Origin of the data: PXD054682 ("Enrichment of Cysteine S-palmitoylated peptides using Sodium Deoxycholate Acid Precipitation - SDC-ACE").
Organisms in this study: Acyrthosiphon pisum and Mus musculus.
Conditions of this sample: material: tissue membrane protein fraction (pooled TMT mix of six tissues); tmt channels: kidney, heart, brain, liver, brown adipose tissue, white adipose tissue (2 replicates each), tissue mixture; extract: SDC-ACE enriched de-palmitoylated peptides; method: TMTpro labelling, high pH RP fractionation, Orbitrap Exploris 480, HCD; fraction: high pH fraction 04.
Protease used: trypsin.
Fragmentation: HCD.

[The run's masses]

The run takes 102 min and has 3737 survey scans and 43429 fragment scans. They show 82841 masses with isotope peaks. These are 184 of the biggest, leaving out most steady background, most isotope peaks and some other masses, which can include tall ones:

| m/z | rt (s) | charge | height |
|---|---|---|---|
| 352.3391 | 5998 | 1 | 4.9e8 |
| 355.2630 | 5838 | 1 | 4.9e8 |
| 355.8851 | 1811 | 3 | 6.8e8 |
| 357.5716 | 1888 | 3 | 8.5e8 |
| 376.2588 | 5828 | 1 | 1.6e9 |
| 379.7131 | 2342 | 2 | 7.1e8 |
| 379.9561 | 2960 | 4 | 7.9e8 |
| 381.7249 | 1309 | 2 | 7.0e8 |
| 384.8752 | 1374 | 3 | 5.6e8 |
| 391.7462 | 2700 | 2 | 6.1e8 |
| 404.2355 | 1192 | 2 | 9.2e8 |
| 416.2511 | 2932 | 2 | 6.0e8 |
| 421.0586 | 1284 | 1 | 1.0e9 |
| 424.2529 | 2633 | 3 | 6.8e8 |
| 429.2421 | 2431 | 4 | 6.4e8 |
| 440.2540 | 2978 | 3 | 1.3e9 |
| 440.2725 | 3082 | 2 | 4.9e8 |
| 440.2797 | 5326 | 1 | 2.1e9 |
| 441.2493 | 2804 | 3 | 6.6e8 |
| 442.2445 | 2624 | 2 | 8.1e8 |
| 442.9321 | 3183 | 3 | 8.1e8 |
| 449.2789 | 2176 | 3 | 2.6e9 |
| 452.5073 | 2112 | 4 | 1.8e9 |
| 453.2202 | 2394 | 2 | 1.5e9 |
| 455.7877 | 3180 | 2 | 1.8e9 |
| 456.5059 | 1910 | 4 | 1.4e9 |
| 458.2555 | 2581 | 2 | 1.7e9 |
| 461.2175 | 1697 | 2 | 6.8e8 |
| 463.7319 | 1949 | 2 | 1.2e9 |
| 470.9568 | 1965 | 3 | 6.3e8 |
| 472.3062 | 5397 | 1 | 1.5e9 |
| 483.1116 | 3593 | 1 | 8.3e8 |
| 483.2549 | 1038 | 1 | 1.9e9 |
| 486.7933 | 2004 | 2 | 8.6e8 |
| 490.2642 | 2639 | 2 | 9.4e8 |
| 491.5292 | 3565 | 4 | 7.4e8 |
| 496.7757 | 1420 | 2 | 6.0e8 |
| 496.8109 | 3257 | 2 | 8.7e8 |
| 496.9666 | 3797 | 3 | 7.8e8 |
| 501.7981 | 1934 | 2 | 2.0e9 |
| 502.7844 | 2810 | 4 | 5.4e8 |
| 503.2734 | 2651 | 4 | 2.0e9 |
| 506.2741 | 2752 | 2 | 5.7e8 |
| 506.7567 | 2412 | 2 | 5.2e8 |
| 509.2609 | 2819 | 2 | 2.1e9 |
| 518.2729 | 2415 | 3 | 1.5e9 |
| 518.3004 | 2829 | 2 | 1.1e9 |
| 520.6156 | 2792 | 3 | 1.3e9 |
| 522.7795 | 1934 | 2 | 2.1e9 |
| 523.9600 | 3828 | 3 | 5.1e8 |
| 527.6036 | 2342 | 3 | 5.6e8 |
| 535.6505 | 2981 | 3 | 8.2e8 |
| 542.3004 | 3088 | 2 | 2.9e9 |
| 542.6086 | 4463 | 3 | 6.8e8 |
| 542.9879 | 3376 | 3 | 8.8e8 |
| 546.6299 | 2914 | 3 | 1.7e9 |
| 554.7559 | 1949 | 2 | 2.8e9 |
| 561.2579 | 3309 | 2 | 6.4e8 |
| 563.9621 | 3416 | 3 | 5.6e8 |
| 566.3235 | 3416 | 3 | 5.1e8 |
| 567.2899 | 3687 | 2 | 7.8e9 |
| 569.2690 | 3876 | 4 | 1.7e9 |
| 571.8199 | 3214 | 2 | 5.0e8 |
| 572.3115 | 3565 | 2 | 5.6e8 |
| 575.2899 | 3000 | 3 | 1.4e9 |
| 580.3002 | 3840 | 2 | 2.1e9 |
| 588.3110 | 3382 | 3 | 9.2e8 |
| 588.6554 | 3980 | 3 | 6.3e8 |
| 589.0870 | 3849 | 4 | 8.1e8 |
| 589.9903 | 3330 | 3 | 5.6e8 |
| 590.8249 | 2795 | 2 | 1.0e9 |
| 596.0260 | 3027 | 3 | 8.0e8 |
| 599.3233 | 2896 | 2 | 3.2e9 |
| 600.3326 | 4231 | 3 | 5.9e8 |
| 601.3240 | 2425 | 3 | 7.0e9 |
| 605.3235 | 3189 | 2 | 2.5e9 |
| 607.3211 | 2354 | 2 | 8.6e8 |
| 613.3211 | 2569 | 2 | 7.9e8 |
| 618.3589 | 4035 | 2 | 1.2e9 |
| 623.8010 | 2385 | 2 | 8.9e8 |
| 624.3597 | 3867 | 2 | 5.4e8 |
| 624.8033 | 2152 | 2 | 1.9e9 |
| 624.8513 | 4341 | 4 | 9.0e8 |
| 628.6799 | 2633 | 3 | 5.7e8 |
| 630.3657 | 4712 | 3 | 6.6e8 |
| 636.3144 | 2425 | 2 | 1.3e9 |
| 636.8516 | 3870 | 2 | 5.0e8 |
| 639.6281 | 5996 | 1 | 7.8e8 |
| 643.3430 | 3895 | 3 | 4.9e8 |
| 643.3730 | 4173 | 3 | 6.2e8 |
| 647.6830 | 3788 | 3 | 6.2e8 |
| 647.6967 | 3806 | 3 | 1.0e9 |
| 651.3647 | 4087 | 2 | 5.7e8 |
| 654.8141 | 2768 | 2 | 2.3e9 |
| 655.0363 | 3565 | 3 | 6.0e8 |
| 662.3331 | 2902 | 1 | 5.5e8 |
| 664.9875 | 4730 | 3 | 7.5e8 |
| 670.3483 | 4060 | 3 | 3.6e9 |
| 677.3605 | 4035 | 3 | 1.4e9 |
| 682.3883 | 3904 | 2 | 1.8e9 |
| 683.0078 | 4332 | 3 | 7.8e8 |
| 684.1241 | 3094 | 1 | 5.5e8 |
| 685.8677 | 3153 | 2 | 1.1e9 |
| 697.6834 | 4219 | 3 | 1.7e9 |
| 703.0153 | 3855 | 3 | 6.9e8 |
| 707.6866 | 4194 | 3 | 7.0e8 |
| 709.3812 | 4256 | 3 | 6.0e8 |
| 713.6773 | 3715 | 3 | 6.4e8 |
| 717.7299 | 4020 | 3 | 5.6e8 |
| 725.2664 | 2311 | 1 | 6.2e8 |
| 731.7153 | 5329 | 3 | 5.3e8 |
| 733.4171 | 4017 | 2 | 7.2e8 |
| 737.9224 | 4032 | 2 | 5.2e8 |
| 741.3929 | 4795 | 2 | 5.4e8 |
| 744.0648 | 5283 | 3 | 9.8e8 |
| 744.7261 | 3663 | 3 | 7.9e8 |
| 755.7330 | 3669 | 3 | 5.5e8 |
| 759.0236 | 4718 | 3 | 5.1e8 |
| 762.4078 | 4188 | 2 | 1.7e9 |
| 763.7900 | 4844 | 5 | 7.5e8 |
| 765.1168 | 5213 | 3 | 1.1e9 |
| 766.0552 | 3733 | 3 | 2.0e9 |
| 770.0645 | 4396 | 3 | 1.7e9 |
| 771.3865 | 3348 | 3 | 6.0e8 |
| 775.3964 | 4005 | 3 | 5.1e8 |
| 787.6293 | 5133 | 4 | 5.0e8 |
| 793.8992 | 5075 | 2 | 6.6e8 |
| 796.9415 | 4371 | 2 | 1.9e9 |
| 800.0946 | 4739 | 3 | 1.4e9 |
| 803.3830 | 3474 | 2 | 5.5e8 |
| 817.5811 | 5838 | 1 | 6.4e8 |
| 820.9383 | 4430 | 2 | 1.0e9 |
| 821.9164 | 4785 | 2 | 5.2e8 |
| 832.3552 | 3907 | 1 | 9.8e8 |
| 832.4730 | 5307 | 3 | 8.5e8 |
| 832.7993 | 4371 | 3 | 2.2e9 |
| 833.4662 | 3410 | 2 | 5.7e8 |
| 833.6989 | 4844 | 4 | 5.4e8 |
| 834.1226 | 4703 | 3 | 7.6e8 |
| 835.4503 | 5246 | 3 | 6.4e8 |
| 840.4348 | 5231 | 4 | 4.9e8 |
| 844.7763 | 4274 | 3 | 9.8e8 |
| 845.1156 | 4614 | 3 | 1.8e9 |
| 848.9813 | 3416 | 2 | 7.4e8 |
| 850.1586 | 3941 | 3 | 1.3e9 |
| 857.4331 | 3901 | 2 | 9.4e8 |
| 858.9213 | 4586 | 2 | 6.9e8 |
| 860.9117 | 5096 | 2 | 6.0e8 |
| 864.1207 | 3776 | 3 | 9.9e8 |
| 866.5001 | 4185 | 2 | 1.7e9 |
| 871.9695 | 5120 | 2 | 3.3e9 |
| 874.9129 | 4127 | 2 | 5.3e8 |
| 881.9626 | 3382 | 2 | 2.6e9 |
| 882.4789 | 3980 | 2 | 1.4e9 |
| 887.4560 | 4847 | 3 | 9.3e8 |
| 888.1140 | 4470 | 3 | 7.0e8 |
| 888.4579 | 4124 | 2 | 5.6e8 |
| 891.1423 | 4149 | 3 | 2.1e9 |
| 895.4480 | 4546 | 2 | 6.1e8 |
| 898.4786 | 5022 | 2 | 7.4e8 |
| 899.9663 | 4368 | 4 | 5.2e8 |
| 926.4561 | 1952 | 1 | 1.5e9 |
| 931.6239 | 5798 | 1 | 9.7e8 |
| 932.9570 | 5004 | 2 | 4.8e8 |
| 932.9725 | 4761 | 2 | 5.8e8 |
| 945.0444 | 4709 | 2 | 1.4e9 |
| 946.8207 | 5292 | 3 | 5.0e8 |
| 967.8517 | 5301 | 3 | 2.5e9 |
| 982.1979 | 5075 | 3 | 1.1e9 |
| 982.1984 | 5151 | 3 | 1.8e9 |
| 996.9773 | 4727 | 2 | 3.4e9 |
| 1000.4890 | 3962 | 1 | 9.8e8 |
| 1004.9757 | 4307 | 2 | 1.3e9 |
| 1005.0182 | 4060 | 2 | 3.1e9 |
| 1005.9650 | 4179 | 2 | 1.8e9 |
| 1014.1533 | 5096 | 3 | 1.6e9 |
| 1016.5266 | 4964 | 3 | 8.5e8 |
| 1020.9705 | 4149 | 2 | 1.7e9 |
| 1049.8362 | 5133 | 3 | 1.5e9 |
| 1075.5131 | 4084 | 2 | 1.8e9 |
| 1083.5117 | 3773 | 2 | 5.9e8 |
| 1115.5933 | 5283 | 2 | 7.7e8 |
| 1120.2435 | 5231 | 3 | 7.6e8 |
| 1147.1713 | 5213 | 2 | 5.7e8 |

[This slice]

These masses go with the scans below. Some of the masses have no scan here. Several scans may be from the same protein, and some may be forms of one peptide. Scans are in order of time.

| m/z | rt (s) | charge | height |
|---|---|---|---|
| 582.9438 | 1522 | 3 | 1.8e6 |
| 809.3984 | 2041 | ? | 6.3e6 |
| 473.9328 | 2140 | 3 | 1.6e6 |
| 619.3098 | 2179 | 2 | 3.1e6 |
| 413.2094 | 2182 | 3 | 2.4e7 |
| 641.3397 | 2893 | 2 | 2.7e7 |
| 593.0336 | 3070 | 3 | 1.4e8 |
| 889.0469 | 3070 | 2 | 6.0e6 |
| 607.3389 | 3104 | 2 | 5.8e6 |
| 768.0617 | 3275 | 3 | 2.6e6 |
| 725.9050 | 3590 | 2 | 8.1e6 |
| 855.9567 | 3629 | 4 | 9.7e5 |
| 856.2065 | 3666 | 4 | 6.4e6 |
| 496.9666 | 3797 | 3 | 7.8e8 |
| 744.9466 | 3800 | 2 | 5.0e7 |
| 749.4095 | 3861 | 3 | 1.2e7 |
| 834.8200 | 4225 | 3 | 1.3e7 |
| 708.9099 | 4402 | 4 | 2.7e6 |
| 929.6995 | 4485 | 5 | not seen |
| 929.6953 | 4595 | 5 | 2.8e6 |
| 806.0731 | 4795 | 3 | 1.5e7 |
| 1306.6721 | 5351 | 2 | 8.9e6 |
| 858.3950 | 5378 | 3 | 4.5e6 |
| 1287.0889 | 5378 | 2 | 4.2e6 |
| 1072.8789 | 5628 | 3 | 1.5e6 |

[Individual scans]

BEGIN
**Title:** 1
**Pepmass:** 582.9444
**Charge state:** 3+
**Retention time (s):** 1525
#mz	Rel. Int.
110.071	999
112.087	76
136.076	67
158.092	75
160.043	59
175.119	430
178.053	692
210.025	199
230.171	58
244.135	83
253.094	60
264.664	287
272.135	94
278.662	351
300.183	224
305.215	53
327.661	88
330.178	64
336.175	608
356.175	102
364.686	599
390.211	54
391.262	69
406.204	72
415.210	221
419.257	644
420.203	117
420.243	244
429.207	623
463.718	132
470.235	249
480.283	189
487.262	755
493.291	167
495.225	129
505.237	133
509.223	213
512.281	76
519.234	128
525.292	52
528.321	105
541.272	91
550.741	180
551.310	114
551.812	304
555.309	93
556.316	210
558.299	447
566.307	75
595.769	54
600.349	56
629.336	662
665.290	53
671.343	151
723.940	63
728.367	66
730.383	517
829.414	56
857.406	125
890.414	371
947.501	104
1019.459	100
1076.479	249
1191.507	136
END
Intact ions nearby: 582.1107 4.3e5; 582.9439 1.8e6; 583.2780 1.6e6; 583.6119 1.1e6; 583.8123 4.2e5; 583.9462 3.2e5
Proposed peptide: (tmtpro)-NHDGEC(cam)TAAPTNR [confident, 99%]
From: Nuclear pore complex protein Nup160 (Nup160, Q9Z0W3)
Fragment annotation:
- 110.071: imm. H
- 487.262: y4
- 629.336: y6
- 419.257: b1
- 429.207: b5^2+
- 336.175: b3^2+
- 364.686: b4^2+
- 730.383: y7
- 558.299: y5
- 175.119: y1
- 890.414: y8
- 278.662: b2^2+
- 470.235: y4-NH3
- 1076.479: y10
- 509.223: b6^2+
- 556.316: b2
- 550.741: b7-H2O^2+
- 671.343: b3
- 1191.507: y11
- 857.406: b5
- 420.203: b5-H2O^2+
- 528.321: a2
- 356.175: b4-NH3^2+
- 1019.459: y9
- 272.135: y2-NH3
- 541.272: y5-NH3
- 327.661: b3-NH3^2+
- 244.135: y4^2+
- 112.087: imm. R-NH3
- 158.092: y1-NH3
- 391.262: a1
- 728.367: b4
- 253.094: internal HD
- 829.414: a5
- 390.211: y3
- 305.215: tag ion

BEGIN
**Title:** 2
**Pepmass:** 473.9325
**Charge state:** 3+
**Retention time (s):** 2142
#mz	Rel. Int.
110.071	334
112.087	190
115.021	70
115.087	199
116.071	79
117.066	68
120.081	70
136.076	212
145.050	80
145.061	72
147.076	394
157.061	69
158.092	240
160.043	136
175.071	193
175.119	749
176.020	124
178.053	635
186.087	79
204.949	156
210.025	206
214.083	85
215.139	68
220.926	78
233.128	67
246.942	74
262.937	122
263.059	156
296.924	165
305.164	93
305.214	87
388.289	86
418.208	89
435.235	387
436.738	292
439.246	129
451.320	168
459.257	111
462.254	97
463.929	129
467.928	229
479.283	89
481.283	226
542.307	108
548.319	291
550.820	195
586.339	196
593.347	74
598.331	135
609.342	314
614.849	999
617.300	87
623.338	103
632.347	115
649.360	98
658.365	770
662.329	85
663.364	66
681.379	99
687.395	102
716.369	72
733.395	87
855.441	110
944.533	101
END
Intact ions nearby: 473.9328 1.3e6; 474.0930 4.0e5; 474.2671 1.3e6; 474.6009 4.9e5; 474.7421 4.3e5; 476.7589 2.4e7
Proposed peptide: SSGARGTVRLPYR [confident, 99%]
From: Sodium/calcium exchanger 2 (Slc8a2, Q8K596)
Fragment annotation:
- 614.849: y11-NH3^2+
- 658.365: y12-NH3^2+
- 175.119: y1
- 147.076: a2
- 435.235: y3
- 436.738: b9^2+
- 548.319: y4
- 158.092: y1-NH3
- 467.928: parent-H2O^3+
- 481.283: y8^2+
- 136.076: imm. Y
- 586.339: y10-NH3^2+
- 550.820: y9-NH3^2+
- 175.071: b2
- 112.087: imm. R-NH3
- 855.441: b9-NH3
- 623.338: b12^2+
- 687.395: y5-NH3
- 944.533: y8-NH3
- 418.208: y3-NH3
- 617.300: b7
- 214.083: b3-H2O
- 716.369: b8
- 145.061: internal SG
- 157.061: b2-H2O
- 117.066: internal SG-CO

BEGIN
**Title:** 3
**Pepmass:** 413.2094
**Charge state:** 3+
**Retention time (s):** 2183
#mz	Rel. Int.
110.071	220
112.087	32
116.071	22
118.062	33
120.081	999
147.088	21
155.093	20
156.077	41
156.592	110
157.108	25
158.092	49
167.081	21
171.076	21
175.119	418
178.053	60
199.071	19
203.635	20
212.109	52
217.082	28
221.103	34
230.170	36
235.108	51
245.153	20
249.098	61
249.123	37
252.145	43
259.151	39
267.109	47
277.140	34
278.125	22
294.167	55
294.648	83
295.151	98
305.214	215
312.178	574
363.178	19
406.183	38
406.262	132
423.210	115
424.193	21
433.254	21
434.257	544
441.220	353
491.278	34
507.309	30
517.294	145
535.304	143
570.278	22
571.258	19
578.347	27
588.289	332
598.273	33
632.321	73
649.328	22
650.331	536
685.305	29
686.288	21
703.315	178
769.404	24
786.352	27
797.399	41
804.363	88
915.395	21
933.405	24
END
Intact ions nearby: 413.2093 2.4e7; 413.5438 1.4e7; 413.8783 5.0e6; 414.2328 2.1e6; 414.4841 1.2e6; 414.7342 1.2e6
Proposed peptide: (tmtpro)-ETDFEHR [confident, 99%]
From: ATP-dependent 6-phosphofructokinase, liver type (Pfkl, P12382)
Fragment annotation:
- 120.081: imm. F
- 312.178: y2
- 434.257: b1
- 650.331: b3
- 175.119: y1
- 441.220: y3
- 588.289: y4
- 110.071: imm. H
- 305.214: tag ion
- 703.315: y5
- 517.294: b2-H2O
- 535.304: b2
- 406.262: a1
- 423.210: y3-H2O
- 156.592: y2^2+
- 295.151: y2-NH3
- 804.363: y6
- 294.648: y4^2+
- 632.321: b3-H2O
- 249.098: internal EH-H2O
- 294.167: y2-H2O
- 212.109: y3-H2O^2+
- 235.108: y5^3+
- 158.092: y1-NH3
- 267.109: internal EH
- 797.399: b4
- 112.087: imm. R-NH3
- 507.309: a2
- 685.305: y5-H2O
- 217.082: internal TD
- 786.352: y6-H2O
- 157.108: y1-H2O
- 769.404: a4
- 570.278: y4-H2O
- 424.193: y3-NH3
- 686.288: y5-NH3
- 571.258: y4-NH3
- 199.071: internal TD-H2O

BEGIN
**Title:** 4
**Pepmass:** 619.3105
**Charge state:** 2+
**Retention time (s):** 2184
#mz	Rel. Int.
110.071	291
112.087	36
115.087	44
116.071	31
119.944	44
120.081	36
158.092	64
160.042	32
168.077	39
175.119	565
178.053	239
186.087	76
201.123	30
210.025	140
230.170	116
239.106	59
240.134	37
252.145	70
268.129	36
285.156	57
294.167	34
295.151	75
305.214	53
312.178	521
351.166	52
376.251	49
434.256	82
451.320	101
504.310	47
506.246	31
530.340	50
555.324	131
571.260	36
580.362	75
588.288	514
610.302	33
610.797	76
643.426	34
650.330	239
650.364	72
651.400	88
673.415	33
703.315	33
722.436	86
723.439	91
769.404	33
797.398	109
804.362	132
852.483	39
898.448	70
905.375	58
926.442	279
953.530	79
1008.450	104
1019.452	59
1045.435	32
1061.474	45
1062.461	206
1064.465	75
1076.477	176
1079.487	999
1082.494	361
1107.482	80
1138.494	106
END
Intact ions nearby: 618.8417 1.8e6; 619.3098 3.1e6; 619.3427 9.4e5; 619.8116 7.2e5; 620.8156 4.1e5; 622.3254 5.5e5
Same neutral mass as scan 3, in a different charge state and at about the same time. Recurring here: that scan's b1, b3, b4, y1, y2, y4, y5 and y6.
Proposed peptide: (tmtpro)-ETDFEHR [confident, 99%]
From: ATP-dependent 6-phosphofructokinase, liver type (Pfkl, P12382)
Fragment annotation:
- 175.119: y1
- 312.178: y2
- 588.288: y4
- 110.071: imm. H
- 926.442: b5
- 650.330: b3
- 804.362: y6
- 797.398: b4
- 434.256: b1
- 610.797: parent-NH3^2+
- 295.151: y2-NH3
- 898.448: a5
- 158.092: y1-NH3
- 305.214: tag ion
- 571.260: y4-NH3
- 120.081: imm. F
- 112.087: imm. R-NH3
- 294.167: y2-H2O
- 610.302: parent-H2O^2+
- 769.404: a4
- 703.315: y5

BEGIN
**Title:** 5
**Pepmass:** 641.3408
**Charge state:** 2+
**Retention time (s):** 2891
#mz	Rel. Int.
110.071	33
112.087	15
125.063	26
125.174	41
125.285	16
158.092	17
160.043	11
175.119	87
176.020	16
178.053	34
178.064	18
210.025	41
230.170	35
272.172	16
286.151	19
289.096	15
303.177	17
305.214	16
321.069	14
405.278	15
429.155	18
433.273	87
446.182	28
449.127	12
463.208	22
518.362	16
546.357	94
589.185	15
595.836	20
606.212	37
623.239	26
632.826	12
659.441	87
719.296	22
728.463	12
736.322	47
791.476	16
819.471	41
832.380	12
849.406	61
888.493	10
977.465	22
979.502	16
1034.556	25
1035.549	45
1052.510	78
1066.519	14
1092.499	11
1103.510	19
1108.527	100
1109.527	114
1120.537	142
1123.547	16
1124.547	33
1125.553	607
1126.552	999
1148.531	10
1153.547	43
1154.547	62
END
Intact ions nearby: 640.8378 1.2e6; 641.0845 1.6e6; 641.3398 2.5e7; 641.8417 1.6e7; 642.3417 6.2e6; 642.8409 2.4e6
Proposed peptide: (tmtpro)-QILC(cam)C(cam)QR [confident, 99%]
From: Lysophosphatidic acid receptor 1 (Lpar1, P61793)
Fragment annotation:
- 546.357: b2
- 433.273: b1
- 175.119: y1
- 659.441: b3
- 849.406: y6
- 736.322: y5
- 819.471: b4
- 606.212: y4-NH3
- 446.182: y3-NH3
- 623.239: y4
- 463.208: y3
- 719.296: y5-NH3
- 286.151: y2-NH3
- 303.177: y2
- 158.092: y1-NH3
- 979.502: b5
- 791.476: a4
- 305.214: tag ion
- 518.362: a2
- 405.278: a1
- 112.087: imm. R-NH3
- 449.127: internal C(cam)C(cam)Q
- 632.826: parent-NH3^2+
- 832.380: y6-NH3

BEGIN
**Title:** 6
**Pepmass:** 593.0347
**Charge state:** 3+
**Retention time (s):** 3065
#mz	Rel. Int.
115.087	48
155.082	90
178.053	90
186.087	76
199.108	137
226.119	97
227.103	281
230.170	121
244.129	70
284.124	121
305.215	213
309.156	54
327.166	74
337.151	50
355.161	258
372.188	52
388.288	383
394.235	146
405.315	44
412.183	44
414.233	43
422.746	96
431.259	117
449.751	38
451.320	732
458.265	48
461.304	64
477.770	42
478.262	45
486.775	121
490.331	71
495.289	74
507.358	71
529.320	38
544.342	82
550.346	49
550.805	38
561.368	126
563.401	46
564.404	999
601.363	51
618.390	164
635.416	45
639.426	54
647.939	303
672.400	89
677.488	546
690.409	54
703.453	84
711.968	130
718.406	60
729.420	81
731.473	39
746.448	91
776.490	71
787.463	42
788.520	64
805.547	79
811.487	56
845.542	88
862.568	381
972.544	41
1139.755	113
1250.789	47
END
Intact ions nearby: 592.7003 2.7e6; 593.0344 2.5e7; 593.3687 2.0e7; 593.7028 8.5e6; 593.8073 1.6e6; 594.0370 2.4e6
Proposed peptide: AGPEQK(tmtpro)GQIIK(tmtpro) [confident, 99%]
From: Na(+)/H(+) exchange regulatory cofactor NHE-RF3 (Pdzk1, Q9JIL4)
Fragment annotation:
- 564.404: y2
- 451.320: y1
- 677.488: y3
- 862.568: y5
- 647.939: y6^2+
- 227.103: internal PE
- 355.161: b4
- 305.215: tag ion
- 618.390: internal QK(tmtpro)G
- 199.108: internal PE-CO
- 711.968: y7^2+
- 561.368: internal QK(tmtpro)
- 284.124: internal GPE
- 486.775: b7^2+
- 226.119: b3
- 746.448: internal QK(tmtpro)GQ
- 155.082: internal GP
- 672.400: internal EQK(tmtpro)-H2O
- 845.542: y5-NH3
- 703.453: y7-NH3^2+
- 805.547: y4
- 186.087: internal GQ
- 327.166: a4
- 776.490: y8^2+
- 490.331: internal K(tmtpro)G
- 788.520: y4-NH3
- 639.426: y6-NH3^2+
- 690.409: internal EQK(tmtpro)
- 337.151: b4-H2O
- 550.346: y9^3+
- 458.265: b6^2+
- 478.262: b7-NH3^2+
- 412.183: internal GPEQ
- 477.770: b7-H2O^2+
- 787.463: internal PEQK(tmtpro)
- 972.544: b7
- 731.473: internal K(tmtpro)GQI
- 449.751: b6-NH3^2+
- 550.805: b8^2+

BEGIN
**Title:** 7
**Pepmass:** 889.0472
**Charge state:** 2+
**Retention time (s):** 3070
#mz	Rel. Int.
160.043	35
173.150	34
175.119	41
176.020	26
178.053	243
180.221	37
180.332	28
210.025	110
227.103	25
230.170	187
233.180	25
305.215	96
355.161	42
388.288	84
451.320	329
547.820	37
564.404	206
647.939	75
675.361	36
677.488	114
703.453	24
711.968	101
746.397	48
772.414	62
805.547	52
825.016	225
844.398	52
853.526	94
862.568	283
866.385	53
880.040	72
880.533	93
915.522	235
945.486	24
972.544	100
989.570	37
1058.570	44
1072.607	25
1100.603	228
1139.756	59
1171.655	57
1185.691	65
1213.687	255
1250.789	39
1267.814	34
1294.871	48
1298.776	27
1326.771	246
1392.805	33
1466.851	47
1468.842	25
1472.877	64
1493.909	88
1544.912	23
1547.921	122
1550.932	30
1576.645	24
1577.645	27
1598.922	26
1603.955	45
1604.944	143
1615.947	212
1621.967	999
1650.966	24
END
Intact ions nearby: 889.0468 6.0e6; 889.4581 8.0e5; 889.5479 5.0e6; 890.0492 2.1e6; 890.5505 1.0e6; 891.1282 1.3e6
Same neutral mass as scan 6, in a different charge state and at about the same time. Shared peaks include that scan's b7, y1, y2, y3, y4, y5, y6^2+ and y7^2+.
Proposed peptide: AGPEQK(tmtpro)GQIIK(tmtpro) [confident, 99%]
From: Na(+)/H(+) exchange regulatory cofactor NHE-RF3 (Pdzk1, Q9JIL4)
Fragment annotation:
- 451.320: y1
- 862.568: y5
- 1213.687: b9
- 1326.771: b10
- 915.522: b6
- 1100.603: b8
- 825.016: y9^2+
- 564.404: y2
- 677.488: y3
- 711.968: y7^2+
- 972.544: b7
- 305.215: tag ion
- 853.526: y10^2+
- 880.533: parent-NH3^2+
- 647.939: y6^2+
- 880.040: parent-H2O^2+
- 1185.691: a9
- 805.547: y4
- 1294.871: y6
- 355.161: b4
- 1298.776: a10
- 1072.607: a8
- 227.103: internal PE
- 703.453: y7-NH3^2+

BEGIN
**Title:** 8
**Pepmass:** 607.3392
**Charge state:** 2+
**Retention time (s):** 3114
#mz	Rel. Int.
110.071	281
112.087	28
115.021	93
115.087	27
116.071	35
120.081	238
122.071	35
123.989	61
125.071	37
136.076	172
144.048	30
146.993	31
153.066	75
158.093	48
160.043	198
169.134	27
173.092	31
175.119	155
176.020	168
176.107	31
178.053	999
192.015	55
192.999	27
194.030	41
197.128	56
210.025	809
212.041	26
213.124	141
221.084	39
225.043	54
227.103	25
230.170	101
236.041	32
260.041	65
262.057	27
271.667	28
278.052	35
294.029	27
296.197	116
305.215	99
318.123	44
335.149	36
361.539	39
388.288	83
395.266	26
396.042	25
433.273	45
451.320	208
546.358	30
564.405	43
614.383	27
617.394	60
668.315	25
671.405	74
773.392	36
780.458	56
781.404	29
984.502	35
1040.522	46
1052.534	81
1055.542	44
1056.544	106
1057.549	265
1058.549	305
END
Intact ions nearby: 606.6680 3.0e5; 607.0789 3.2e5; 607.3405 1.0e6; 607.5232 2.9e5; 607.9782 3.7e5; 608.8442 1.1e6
Proposed peptide: (tmtpro)-QIAYVC(cam)R [fairly confident, 90%]
From: Mitogen-activated protein kinase kinase kinase kinase 2 (Map4k2, Q61161) (or a close relative)
Fragment annotation:
- 136.076: imm. Y
- 175.119: y1
- 305.215: tag ion
- 617.394: b3
- 780.458: b4
- 158.093: y1-NH3
- 433.273: b1
- 318.123: y2-NH3
- 335.149: y2
- 546.358: b2
- 781.404: y6
- 112.087: imm. R-NH3
- 668.315: y5

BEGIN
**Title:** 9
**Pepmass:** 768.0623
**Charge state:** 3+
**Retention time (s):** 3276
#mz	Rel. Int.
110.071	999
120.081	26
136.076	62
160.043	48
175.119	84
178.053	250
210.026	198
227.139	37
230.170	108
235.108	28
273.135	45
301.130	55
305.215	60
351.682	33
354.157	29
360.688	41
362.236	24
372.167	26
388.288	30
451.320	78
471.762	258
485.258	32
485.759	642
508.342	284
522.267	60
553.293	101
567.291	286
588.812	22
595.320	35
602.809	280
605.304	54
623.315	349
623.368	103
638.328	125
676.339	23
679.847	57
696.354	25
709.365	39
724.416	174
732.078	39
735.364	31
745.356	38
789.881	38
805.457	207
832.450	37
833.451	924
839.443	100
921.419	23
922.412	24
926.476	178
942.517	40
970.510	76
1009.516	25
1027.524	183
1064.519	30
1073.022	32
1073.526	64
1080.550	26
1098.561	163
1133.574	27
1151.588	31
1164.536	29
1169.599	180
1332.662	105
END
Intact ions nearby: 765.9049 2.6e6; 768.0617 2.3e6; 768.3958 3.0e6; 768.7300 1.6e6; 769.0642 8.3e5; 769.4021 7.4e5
Proposed peptide: (tmtpro)-GC(cam)TPLHYAATSDTDGK(tmtpro) [confident, 99%]
From: Serine/threonine-protein phosphatase 6 regulatory ankyrin repeat subunit A (Ankrd28, Q505D1)
Fragment annotation:
- 110.071: imm. H
- 833.451: b5
- 485.759: b6^2+
- 623.315: b3
- 567.291: b7^2+
- 508.342: y2
- 602.809: b8^2+
- 805.457: a5
- 1027.524: y7
- 1169.599: y9
- 926.476: y6
- 724.416: y4
- 1098.561: y8
- 638.328: b9^2+
- 1332.662: y10
- 623.368: y3
- 839.443: y5
- 451.320: y1
- 970.510: b6
- 136.076: imm. Y
- 305.215: tag ion
- 522.267: b2
- 679.847: b10-H2O^2+
- 301.130: internal HY
- 605.304: b3-H2O
- 273.135: internal HY-CO
- 942.517: a6
- 789.881: b12^2+
- 595.320: a3
- 735.364: y11^2+
- 1151.588: y9-H2O
- 235.108: internal YA
- 1133.574: b7
- 372.167: internal HYA
- 1080.550: y8-H2O
- 1009.516: y7-H2O
- 362.236: b1

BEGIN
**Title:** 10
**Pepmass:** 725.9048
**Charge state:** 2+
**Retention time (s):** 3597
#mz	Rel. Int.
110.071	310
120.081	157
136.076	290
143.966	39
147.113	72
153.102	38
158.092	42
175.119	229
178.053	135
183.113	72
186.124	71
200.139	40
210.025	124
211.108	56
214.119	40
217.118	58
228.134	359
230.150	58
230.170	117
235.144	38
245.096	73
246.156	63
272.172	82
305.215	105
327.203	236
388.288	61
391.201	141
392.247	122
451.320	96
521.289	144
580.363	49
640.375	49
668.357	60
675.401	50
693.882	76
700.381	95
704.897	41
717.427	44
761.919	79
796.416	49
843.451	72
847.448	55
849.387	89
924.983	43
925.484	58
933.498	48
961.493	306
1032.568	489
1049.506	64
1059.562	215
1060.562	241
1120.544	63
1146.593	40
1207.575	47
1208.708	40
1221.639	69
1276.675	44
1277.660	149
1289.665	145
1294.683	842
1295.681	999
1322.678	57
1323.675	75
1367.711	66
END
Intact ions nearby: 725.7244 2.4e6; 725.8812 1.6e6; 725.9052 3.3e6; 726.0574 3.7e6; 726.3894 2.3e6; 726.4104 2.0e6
Proposed peptide: (tmtpro)-SPSVNC(cam)TLLR [fairly confident, 90%]
From: Voltage-dependent T-type calcium channel subunit alpha (Cacna1i, E9Q7P2)
Fragment annotation:
- 1060.562: y9 iso1
- 175.119: y1
- 1059.562: y9
- 392.247: b1
- 305.215: tag ion
- 675.401: b4
- 158.092: y1-NH3

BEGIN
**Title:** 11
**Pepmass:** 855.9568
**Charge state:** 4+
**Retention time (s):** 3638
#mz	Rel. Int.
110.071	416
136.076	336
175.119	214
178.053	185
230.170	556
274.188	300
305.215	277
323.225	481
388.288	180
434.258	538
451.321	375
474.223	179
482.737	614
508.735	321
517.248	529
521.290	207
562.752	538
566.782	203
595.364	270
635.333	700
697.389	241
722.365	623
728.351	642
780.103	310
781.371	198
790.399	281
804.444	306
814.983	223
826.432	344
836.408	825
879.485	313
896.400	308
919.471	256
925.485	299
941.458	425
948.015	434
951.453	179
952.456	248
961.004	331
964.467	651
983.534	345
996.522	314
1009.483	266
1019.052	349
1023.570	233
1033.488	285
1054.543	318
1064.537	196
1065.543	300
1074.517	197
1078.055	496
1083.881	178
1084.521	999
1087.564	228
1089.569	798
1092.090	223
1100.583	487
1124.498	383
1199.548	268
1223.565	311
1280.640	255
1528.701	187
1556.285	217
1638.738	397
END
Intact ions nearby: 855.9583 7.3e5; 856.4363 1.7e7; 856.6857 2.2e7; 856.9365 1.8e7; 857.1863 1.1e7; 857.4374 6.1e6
Proposed peptide: (tmtpro)-EAALNDK(tmtpro)K(tmtpro)PGPGMN(deam)GAVEPC(cam)AQPR [tentative, 50%]
From: Na(+)/H(+) exchange regulatory cofactor NHE-RF3 (Pdzk1, Q9JIL4), if the peptide is right
Fragment annotation:
- 1084.521: y10
- 728.351: y6
- 434.258: b1
- 1638.738: y16
- 996.522: y23^3+
- 305.215: tag ion
- 1199.548: y11
- 1009.483: y9-H2O
- 175.119: y1

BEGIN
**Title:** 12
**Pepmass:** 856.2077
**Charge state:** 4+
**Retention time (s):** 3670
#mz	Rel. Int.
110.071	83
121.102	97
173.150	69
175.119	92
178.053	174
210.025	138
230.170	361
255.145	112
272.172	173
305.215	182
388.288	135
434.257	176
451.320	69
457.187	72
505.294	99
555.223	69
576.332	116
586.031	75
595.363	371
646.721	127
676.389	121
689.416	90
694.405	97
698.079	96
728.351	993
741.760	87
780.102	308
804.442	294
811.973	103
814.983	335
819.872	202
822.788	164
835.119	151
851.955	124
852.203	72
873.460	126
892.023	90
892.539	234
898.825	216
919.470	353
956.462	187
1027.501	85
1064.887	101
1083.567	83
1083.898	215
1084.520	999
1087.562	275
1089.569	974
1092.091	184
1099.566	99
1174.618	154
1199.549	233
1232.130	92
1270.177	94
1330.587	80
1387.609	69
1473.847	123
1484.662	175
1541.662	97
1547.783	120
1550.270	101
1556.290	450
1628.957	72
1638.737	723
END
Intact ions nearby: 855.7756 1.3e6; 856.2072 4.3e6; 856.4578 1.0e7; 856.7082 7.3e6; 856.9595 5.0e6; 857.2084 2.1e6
Proposed peptide: (tmtpro)-EAALNDK(tmtpro)K(tmtpro)PGPGMN(deam)GAVEPC(cam)AQPR isolated at M+1 [fairly confident, 90%]
From: Na(+)/H(+) exchange regulatory cofactor NHE-RF3 (Pdzk1, Q9JIL4)
Fragment annotation:
- 1084.520: y10
- 728.351: y6
- 1638.737: y16
- 1199.549: y11
- 819.872: y16^2+
- 956.462: y8
- 305.215: tag ion
- 434.257: b1
- 1484.662: y14
- 272.172: y2
- 835.119: y18^3+
- 873.460: y19^3+
- 576.332: b3
- 255.145: y2-NH3
- 505.294: b2
- 175.119: y1
- 689.416: b4
- 1027.501: y9
- 1330.587: y12
- 457.187: internal PC(cam)AQ
- 555.223: internal PGPGMN(deam)
- 1387.609: y13

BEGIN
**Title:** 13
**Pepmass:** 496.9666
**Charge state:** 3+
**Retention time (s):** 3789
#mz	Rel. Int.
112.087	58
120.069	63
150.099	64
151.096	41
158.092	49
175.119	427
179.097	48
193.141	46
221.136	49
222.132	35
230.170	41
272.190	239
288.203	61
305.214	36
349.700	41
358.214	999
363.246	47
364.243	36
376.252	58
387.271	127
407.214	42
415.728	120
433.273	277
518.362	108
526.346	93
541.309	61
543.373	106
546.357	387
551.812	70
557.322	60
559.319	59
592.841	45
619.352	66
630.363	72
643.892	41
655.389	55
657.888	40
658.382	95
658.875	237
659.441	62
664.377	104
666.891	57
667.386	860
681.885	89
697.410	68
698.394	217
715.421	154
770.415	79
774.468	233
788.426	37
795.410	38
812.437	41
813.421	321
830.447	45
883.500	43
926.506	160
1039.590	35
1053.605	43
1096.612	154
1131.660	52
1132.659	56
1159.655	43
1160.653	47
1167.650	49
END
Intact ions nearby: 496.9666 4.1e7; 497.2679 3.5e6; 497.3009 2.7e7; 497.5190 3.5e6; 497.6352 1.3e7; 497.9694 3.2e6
Proposed peptide: (tmtpro)-AGLLDGDRVLR [confident, 99%]
From: Na(+)/H(+) exchange regulatory cofactor NHE-RF3 (Pdzk1, Q9JIL4)
Fragment annotation:
- 358.214: y6^2+
- 175.119: y1
- 546.357: b3
- 813.421: y7-NH3
- 433.273: b2
- 272.190: y4^2+
- 774.468: b5
- 698.394: y6-NH3
- 926.506: y8-NH3
- 1096.612: y10-NH3
- 715.421: y6
- 387.271: y3
- 415.728: y7^2+
- 518.362: a3
- 543.373: y4
- 526.346: y4-NH3
- 551.812: b8^2+
- 697.410: y6-H2O
- 659.441: b4
- 288.203: y2
- 557.322: y10^2+
- 112.087: imm. R-NH3
- 376.252: b1
- 158.092: y1-NH3
- 830.447: y7
- 407.214: y7-NH3^2+
- 349.700: y6-NH3^2+
- 812.437: y7-H2O
- 657.888: b10^2+
- 305.214: tag ion
- 1039.590: y9-NH3

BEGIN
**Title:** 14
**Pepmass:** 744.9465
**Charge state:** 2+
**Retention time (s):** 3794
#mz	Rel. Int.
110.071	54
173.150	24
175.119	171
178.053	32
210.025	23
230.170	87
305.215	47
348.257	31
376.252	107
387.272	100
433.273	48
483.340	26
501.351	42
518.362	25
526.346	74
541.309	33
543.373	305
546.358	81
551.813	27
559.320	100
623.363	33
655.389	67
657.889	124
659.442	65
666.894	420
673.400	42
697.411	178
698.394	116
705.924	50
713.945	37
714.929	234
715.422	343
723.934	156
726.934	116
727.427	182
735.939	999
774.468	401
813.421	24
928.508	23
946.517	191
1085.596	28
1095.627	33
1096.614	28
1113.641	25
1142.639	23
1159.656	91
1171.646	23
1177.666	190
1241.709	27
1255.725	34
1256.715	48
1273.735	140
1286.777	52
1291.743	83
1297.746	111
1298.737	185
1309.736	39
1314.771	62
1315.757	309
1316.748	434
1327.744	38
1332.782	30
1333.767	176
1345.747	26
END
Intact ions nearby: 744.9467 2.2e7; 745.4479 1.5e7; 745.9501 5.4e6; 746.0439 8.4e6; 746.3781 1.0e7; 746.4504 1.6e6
The same neutral mass as scan 13, at another charge and at about the same time. Shared peaks include that scan's b4, b5, b8^2+, b10^2+, y1, y3, y4 and y6.
Proposed peptide: (tmtpro)-AGLLDGDRVLR [confident, 99%]
From: Na(+)/H(+) exchange regulatory cofactor NHE-RF3 (Pdzk1, Q9JIL4)
Fragment annotation:
- 735.939: parent-H2O^2+
- 774.468: b5
- 715.422: y6
- 543.373: y4
- 946.517: b7
- 697.411: y6-H2O
- 175.119: y1
- 657.889: b10^2+
- 698.394: y6-NH3
- 1297.746: b10-NH3
- 376.252: b1
- 387.272: y3
- 546.358: b3
- 526.346: y4-NH3
- 659.442: b4
- 1314.771: b10
- 1286.777: a10
- 433.273: b2
- 305.215: tag ion
- 1095.627: y10-H2O
- 348.257: a1
- 1085.596: b8-NH3
- 1096.614: y10-NH3
- 551.813: b8^2+
- 518.362: a3
- 1113.641: y10
- 813.421: y7-NH3
- 928.508: b7-H2O

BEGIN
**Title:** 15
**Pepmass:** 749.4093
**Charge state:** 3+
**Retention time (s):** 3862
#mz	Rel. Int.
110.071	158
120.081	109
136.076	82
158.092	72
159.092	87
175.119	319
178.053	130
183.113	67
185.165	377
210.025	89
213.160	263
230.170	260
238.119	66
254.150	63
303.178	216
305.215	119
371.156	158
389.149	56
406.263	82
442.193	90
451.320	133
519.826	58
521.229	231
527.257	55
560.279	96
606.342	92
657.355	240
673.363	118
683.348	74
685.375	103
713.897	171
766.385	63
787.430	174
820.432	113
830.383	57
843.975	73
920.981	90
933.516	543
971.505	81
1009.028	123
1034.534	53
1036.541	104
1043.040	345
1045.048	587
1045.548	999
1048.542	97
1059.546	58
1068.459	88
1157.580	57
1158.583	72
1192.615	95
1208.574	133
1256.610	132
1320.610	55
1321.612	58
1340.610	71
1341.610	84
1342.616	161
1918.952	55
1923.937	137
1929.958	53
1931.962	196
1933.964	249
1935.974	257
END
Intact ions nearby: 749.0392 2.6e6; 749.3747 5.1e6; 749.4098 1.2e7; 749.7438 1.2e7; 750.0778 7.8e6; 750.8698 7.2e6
Proposed peptide: (tmtpro)-TAEK(tmtpro)C(cam)DLFIQEGAR [confident, 99%]
From: Cytokine-like nuclear factor N-PAC (Glyr1, D3YYT1)
Fragment annotation:
- 933.516: y8
- 175.119: y1
- 657.355: b6^2+
- 303.178: y3
- 787.430: b8^2+
- 713.897: b7^2+
- 1208.574: y10
- 305.215: tag ion
- 673.363: y6
- 820.432: y7
- 120.081: imm. F
- 1048.542: y9
- 560.279: y5
- 606.342: b3
- 920.981: y13^2+
- 406.263: b1
- 843.975: b9^2+
- 158.092: y1-NH3
- 519.826: b4^2+
- 389.149: internal C(cam)DL

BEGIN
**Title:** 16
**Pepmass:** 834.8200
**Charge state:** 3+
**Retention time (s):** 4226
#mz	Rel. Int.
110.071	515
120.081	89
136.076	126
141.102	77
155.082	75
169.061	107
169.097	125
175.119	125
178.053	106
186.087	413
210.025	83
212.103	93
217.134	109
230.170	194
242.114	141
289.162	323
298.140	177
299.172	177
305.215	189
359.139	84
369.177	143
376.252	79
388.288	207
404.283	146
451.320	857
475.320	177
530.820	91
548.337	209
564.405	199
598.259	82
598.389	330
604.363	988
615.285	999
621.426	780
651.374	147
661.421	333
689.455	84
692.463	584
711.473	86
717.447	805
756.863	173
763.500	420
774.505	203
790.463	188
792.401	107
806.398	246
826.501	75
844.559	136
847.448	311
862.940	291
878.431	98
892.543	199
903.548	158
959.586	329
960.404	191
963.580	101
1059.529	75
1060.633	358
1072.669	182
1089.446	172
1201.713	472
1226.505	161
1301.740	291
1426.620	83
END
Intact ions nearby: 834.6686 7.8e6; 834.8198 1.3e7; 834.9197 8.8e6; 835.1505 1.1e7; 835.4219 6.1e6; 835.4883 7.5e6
Proposed peptide: GQIIK(tmtpro)DIEPGSPAEAAGLK(tmtpro) [confident, 99%]
From: Na(+)/H(+) exchange regulatory cofactor NHE-RF3 (Pdzk1, Q9JIL4)
Fragment annotation:
- 451.320: y1
- 621.426: y3
- 692.463: y4
- 1201.713: b8
- 763.500: y5
- 186.087: b2
- 1060.633: y8
- 661.421: internal IK(tmtpro)D
- 959.586: b6
- 1301.740: y11
- 774.505: internal IIK(tmtpro)D
- 892.543: y6
- 564.405: y2
- 305.215: tag ion
- 790.463: internal K(tmtpro)DIE
- 1072.669: b7
- 298.140: internal PAE
- 299.172: b3
- 651.374: y11^2+
- 369.177: internal PAEA
- 242.114: internal PGS
- 844.559: b5
- 169.061: b2-NH3
- 963.580: y7
- 530.820: y8^2+

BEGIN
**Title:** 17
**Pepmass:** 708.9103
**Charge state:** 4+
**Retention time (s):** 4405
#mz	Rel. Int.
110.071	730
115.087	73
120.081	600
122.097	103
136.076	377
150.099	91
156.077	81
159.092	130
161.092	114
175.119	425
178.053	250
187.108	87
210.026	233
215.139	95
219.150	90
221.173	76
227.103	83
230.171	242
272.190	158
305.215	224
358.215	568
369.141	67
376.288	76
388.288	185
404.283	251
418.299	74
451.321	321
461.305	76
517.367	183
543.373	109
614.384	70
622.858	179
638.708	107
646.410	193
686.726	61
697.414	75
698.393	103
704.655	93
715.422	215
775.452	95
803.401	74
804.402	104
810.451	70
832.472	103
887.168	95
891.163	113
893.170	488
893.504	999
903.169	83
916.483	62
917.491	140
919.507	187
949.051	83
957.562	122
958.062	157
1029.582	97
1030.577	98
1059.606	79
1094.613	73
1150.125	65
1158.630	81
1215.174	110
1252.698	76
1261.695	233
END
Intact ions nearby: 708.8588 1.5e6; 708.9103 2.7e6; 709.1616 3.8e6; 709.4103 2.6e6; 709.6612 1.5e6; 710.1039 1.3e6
Against scan 14, the neutral mass is about 1343.73 Da heavier. Shared peaks include scan 14's y1, y4 and y6.
Proposed peptide: (tmtpro)-VIEEGSPAEK(tmtpro)AGLLDGDRVLR [fairly confident, 90%]
From: Na(+)/H(+) exchange regulatory cofactor NHE-RF3 (Pdzk1, Q9JIL4)
Fragment annotation:
- 358.215: y6^2+
- 175.119: y1
- 404.283: b1
- 305.215: tag ion
- 715.422: y6
- 646.410: b3
- 919.507: b6
- 517.367: b2
- 272.190: y4^2+
- 958.062: y15^2+ iso1
- 957.562: y15^2+
- 1215.174: y20^2+
- 543.373: y4
- 638.708: y15^3+
- 698.393: y6-NH3
- 832.472: b5
- 1029.582: y17^2+
- 775.452: b4
- 704.655: parent-NH3^4+
- 949.051: y15-NH3^2+
- 1158.630: y19^2+
- 1059.606: b15^2+
- 376.288: a1
- 697.414: y6-H2O
- 810.451: y20^3+
- 1150.125: y19-NH3^2+
- 686.726: y17^3+

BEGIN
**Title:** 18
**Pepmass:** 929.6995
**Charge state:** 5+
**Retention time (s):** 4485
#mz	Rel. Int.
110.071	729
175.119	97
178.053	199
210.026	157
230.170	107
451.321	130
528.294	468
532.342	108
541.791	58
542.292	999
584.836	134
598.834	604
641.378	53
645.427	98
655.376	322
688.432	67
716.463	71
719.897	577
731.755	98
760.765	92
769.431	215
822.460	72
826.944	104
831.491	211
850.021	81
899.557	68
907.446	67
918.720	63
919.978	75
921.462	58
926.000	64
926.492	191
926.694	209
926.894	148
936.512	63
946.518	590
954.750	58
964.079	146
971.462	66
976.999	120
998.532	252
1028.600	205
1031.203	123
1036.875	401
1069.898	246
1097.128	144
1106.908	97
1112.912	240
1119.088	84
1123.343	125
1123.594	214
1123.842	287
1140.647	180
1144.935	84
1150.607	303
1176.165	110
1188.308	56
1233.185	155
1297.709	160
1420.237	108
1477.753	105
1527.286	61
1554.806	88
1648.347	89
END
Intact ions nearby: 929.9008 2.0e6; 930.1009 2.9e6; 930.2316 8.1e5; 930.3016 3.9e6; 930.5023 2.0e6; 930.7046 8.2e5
Proposed peptide: (tmtpro)-AGVLADDHLIEVNGENVENASHEEVVEK(tmtpro)VTK(tmtpro)SGSR [confident, 99%]
From: Na(+)/H(+) exchange regulatory cofactor NHE-RF3 (Pdzk1, Q9JIL4)
Fragment annotation:
- 542.292: b8^2+
- 110.071: imm. H
- 598.834: b9^2+
- 946.518: b7
- 719.897: b11^2+
- 655.376: b10^2+
- 998.532: y22^3+
- 769.431: b12^2+
- 831.491: b6
- 1028.600: y13^2+
- 1140.647: y15^2+
- 1297.709: y18^2+
- 1233.185: y17^2+
- 964.079: y12^2+
- 1097.128: y14^2+
- 1176.165: y16^2+
- 532.342: b3
- 731.755: y14^3+
- 645.427: b4
- 175.119: y1
- 760.765: y15^3+
- 850.021: y10^2+
- 822.460: y17^3+
- 716.463: b5
- 899.557: y11^2+
- 936.512: y20^3+

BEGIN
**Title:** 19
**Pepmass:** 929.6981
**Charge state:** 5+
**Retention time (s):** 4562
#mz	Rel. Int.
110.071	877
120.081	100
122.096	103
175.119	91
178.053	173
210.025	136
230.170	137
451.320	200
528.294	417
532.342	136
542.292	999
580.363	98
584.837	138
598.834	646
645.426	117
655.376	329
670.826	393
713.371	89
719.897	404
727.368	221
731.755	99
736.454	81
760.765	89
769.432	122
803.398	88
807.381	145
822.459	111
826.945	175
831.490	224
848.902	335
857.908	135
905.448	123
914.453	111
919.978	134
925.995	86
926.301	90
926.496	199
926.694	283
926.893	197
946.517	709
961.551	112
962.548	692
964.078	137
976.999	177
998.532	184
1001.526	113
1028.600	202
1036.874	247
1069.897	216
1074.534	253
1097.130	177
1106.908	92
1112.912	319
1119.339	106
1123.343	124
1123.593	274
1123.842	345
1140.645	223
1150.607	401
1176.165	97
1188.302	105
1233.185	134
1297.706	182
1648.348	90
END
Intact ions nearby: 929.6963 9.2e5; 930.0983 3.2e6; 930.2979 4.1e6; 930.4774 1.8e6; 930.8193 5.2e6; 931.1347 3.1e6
The same precursor as scan 18. Shared peaks include that scan's y14^3+, y15^2+, y15^3+, y16^2+, y17^2+, y17^3+, y18^2+ and y22^3+.
Proposed peptide: (tmtpro)-AGVLADDHLIEVNGENVENASHEEVVEK(tmtpro)VTK(tmtpro)SGSR [confident, 99%]
From: Na(+)/H(+) exchange regulatory cofactor NHE-RF3 (Pdzk1, Q9JIL4)
Fragment annotation:
- 542.292: b8^2+
- 110.071: imm. H
- 946.517: b7
- 598.834: b9^2+
- 719.897: b11^2+
- 655.376: b10^2+
- 926.694: parent-NH3^5+ iso2
- 831.490: b6
- 1140.645: y15^2+
- 1028.600: y13^2+
- 926.496: parent-NH3^5+ iso1
- 926.893: parent-NH3^5+ iso3
- 998.532: y22^3+
- 1297.706: y18^2+
- 1097.130: y14^2+
- 964.078: y12^2+
- 532.342: b3
- 1233.185: y17^2+
- 769.432: b12^2+
- 645.426: b4
- 822.459: y17^3+
- 731.755: y14^3+
- 1176.165: y16^2+
- 175.119: y1
- 926.301: parent-NH3^5+
- 760.765: y15^3+

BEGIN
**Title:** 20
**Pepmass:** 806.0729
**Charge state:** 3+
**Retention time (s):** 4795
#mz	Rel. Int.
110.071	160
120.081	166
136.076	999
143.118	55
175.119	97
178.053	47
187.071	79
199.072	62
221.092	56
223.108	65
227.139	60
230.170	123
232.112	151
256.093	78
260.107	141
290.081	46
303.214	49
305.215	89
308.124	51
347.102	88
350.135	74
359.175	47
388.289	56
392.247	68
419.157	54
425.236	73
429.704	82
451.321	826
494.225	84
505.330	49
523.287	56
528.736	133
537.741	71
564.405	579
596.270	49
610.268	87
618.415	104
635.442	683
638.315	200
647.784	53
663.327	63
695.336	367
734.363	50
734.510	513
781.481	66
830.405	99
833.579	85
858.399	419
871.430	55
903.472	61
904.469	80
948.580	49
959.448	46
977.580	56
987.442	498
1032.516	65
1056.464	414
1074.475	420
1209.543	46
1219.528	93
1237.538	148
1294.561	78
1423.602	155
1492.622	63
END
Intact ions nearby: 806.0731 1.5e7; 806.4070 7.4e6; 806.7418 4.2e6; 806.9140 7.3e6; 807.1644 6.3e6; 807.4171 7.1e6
Proposed peptide: (tmtpro)-SMDGYESYGEC(cam)VVALK(tmtpro) [confident, 99%]
From: Phosphatidylinositol 3,4,5-trisphosphate 5-phosphatase 2 (Inppl1, Q6P549)
Fragment annotation:
- 136.076: imm. Y
- 451.321: y1
- 635.442: y3
- 564.405: y2
- 734.510: y4
- 987.442: b6
- 1074.475: b7
- 858.399: b5
- 1056.464: b7-H2O
- 695.336: b4
- 638.315: b3
- 1423.602: b10
- 232.112: internal C(cam)V-CO
- 1237.538: b8
- 260.107: internal C(cam)V
- 618.415: y3-NH3
- 830.405: a5
- 1219.528: b8-H2O
- 305.215: tag ion
- 347.102: internal GEC(cam)
- 833.579: y5
- 187.071: internal GE
- 1294.561: b9
- 350.135: internal GYE
- 392.247: b1
- 221.092: internal GY
- 523.287: b2
- 308.124: internal SYG
- 359.175: internal C(cam)VV
- 1209.543: a8
- 290.081: internal EC(cam)
- 959.448: a6

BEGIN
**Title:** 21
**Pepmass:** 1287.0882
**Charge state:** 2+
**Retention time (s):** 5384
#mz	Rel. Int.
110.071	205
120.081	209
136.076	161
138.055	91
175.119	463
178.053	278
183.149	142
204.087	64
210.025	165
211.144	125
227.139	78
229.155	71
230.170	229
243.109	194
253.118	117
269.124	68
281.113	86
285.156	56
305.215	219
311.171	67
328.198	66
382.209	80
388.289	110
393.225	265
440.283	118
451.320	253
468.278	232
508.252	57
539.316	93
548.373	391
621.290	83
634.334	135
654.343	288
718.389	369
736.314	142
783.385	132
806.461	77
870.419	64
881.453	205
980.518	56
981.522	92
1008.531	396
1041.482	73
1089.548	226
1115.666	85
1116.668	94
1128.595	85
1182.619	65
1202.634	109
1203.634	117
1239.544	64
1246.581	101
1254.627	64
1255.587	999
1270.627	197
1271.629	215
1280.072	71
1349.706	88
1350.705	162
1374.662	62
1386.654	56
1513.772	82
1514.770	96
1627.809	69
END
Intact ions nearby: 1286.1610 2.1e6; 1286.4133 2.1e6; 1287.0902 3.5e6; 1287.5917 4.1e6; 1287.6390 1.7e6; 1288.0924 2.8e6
Proposed peptide: (tmtpro)-YADESGNM(ox)DFDNFISC(cam)LVR [confident, 99%]
From: Calpain small subunit 1 (Capns1, O88456)
Fragment annotation:
- 175.119: y1
- 1008.531: y8
- 654.343: b3
- 468.278: b1
- 305.215: tag ion
- 1271.629: y10 iso1
- 120.081: imm. F
- 1270.627: y10
- 136.076: imm. Y
- 634.334: y5
- 783.385: b4
- 440.283: a1
- 539.316: b2
- 1041.482: b7
- 1239.544: b9-CH4SO
- 870.419: b5

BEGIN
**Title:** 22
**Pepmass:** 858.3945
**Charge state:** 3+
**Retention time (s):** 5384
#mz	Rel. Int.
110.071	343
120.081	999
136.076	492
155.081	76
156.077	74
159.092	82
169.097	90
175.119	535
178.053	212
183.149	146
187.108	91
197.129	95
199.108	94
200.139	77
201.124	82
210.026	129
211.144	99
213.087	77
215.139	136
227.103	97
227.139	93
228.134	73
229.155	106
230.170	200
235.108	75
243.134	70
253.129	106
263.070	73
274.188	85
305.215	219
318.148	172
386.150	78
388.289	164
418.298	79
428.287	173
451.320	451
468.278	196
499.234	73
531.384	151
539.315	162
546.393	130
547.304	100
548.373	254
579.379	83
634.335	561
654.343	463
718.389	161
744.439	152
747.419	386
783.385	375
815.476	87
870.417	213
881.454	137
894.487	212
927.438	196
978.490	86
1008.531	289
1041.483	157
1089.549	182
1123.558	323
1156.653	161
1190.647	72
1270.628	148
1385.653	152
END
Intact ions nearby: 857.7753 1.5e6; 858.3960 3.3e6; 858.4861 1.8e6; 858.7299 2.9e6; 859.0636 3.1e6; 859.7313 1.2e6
Same neutral mass as scan 21, at another charge and at about the same time. Shared peaks include scan 21's b3, b4, b5, b7, y1, y5, y8 and y10.
Proposed peptide: (tmtpro)-YADESGNM(ox)DFDNFISC(cam)LVR [confident, 99%]
From: Calpain small subunit 1 (Capns1, O88456)
Fragment annotation:
- 120.081: imm. F
- 634.335: y5
- 175.119: y1
- 136.076: imm. Y
- 654.343: b3
- 747.419: y6
- 783.385: b4
- 1123.558: y9
- 1008.531: y8
- 305.215: tag ion
- 870.417: b5
- 894.487: y7
- 468.278: b1
- 927.438: b6
- 539.315: b2
- 1041.483: b7
- 1385.653: y11
- 1270.628: y10
- 547.304: y4
- 274.188: y2
- 201.124: internal IS
- 263.070: internal M(ox)D

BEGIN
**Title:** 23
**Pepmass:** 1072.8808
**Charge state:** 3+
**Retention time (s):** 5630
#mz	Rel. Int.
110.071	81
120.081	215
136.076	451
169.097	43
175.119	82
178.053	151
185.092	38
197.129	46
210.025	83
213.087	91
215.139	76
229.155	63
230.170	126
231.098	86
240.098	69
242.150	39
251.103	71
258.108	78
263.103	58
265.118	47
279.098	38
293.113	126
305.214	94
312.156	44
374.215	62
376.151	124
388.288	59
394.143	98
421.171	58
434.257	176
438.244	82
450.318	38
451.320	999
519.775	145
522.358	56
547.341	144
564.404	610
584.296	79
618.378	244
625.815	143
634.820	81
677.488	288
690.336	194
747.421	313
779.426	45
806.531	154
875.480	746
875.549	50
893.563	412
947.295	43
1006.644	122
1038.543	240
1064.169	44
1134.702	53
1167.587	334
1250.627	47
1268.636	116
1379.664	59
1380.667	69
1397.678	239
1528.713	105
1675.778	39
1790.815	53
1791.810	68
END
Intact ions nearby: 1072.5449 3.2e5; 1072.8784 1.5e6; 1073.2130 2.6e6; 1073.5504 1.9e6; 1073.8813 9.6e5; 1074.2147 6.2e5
Proposed peptide: (tmtpro)-ELAEQYETEMFDYEQLSELLK(tmtpro) [confident, 99%]
From: Dedicator of cytokinesis protein 1 (Dock1, Q8BUR4)
Fragment annotation:
- 451.320: y1
- 875.480: b5
- 564.404: y2
- 136.076: imm. Y
- 893.563: y5
- 1167.587: b7
- 747.421: b4
- 677.488: y3
- 618.378: b3
- 1038.543: b6
- 1397.678: b9
- 120.081: imm. F
- 434.257: b1
- 806.531: y4
- 547.341: b2
- 293.113: internal YE
- 1006.644: y6
- 1268.636: b8
- 1528.713: b10
- 394.143: internal MFD
- 305.214: tag ion
- 213.087: internal ET-H2O
- 231.098: internal ET
- 258.108: internal EQ
- 251.103: internal DY-CO
- 240.098: internal EQ-H2O
- 1380.667: b9-H2O iso1
- 1791.810: b12 iso1
- 1379.664: b9-H2O
- 421.171: internal EQY
- 263.103: internal FD
- 1790.815: b12
- 1134.702: y7
- 875.549: y5-H2O
- 265.118: internal YE-CO
- 1250.627: b8-H2O
- 242.150: internal QL
- 1675.778: b11
- 279.098: internal DY

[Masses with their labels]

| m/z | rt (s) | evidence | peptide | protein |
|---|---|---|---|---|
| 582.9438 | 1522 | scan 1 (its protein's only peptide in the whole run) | (tmtpro)-NHDGEC(cam)TAAPTNR | Nup160 (rests on one peptide) |
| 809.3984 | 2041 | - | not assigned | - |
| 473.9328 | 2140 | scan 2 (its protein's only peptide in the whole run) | SSGARGTVRLPYR | Slc8a2 (rests on one peptide) |
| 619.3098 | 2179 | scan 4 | (tmtpro)-ETDFEHR | Pfkl |
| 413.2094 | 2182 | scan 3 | (tmtpro)-ETDFEHR | Pfkl |
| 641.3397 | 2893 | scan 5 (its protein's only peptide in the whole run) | (tmtpro)-QILC(cam)C(cam)QR | Lpar1 (rests on one peptide) |
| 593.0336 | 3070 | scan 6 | AGPEQK(tmtpro)GQIIK(tmtpro) | Pdzk1 |
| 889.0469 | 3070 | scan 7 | AGPEQK(tmtpro)GQIIK(tmtpro) | Pdzk1 |
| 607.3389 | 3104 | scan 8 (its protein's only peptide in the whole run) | (tmtpro)-QIAYVC(cam)R | Map4k2 (or a close relative) (rests on one peptide) |
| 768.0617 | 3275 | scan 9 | (tmtpro)-GC(cam)TPLHYAATSDTDGK(tmtpro) | Ankrd28 |
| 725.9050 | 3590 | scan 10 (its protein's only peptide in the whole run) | (tmtpro)-SPSVNC(cam)TLLR | Cacna1i (rests on one peptide) |
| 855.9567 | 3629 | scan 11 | (tmtpro)-EAALNDK(tmtpro)K(tmtpro)PGPGMN(deam)GAVEPC(cam)AQPR (only a guess) | Pdzk1, if the peptide is right |
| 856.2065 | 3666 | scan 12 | (tmtpro)-EAALNDK(tmtpro)K(tmtpro)PGPGMN(deam)GAVEPC(cam)AQPR isolated at M+1 | Pdzk1 |
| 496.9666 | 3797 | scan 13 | (tmtpro)-AGLLDGDRVLR | Pdzk1 |
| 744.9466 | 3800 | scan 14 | (tmtpro)-AGLLDGDRVLR | Pdzk1 |
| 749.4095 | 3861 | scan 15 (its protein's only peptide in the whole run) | (tmtpro)-TAEK(tmtpro)C(cam)DLFIQEGAR | Glyr1 (rests on one peptide) |
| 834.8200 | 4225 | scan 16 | GQIIK(tmtpro)DIEPGSPAEAAGLK(tmtpro) | Pdzk1 |
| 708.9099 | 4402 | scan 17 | (tmtpro)-VIEEGSPAEK(tmtpro)AGLLDGDRVLR | Pdzk1 |
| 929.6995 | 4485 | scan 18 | (tmtpro)-AGVLADDHLIEVNGENVENASHEEVVEK(tmtpro)VTK(tmtpro)SGSR | Pdzk1 |
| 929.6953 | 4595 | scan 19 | (tmtpro)-AGVLADDHLIEVNGENVENASHEEVVEK(tmtpro)VTK(tmtpro)SGSR | Pdzk1 |
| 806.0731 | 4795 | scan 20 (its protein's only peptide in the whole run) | (tmtpro)-SMDGYESYGEC(cam)VVALK(tmtpro) | Inppl1 (rests on one peptide) |
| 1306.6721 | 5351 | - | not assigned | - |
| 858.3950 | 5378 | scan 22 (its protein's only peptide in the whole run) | (tmtpro)-YADESGNM(ox)DFDNFISC(cam)LVR | Capns1 (rests on one peptide) |
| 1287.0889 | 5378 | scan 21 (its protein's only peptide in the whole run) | (tmtpro)-YADESGNM(ox)DFDNFISC(cam)LVR | Capns1 (rests on one peptide) |
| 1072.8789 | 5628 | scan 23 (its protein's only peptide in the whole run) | (tmtpro)-ELAEQYETEMFDYEQLSELLK(tmtpro) | Dock1 (rests on one peptide) |

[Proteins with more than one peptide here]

- Scans 6, 7, 12, 13, 14, 16, 17, 18 and 19: 6 peptides of Na(+)/H(+) exchange regulatory cofactor NHE-RF3 (Pdzk1, Q9JIL4). These scans cover residues 37-57, 111-134, 172-206 and 259-283 of its 519 residues. Scan 11 may belong here too.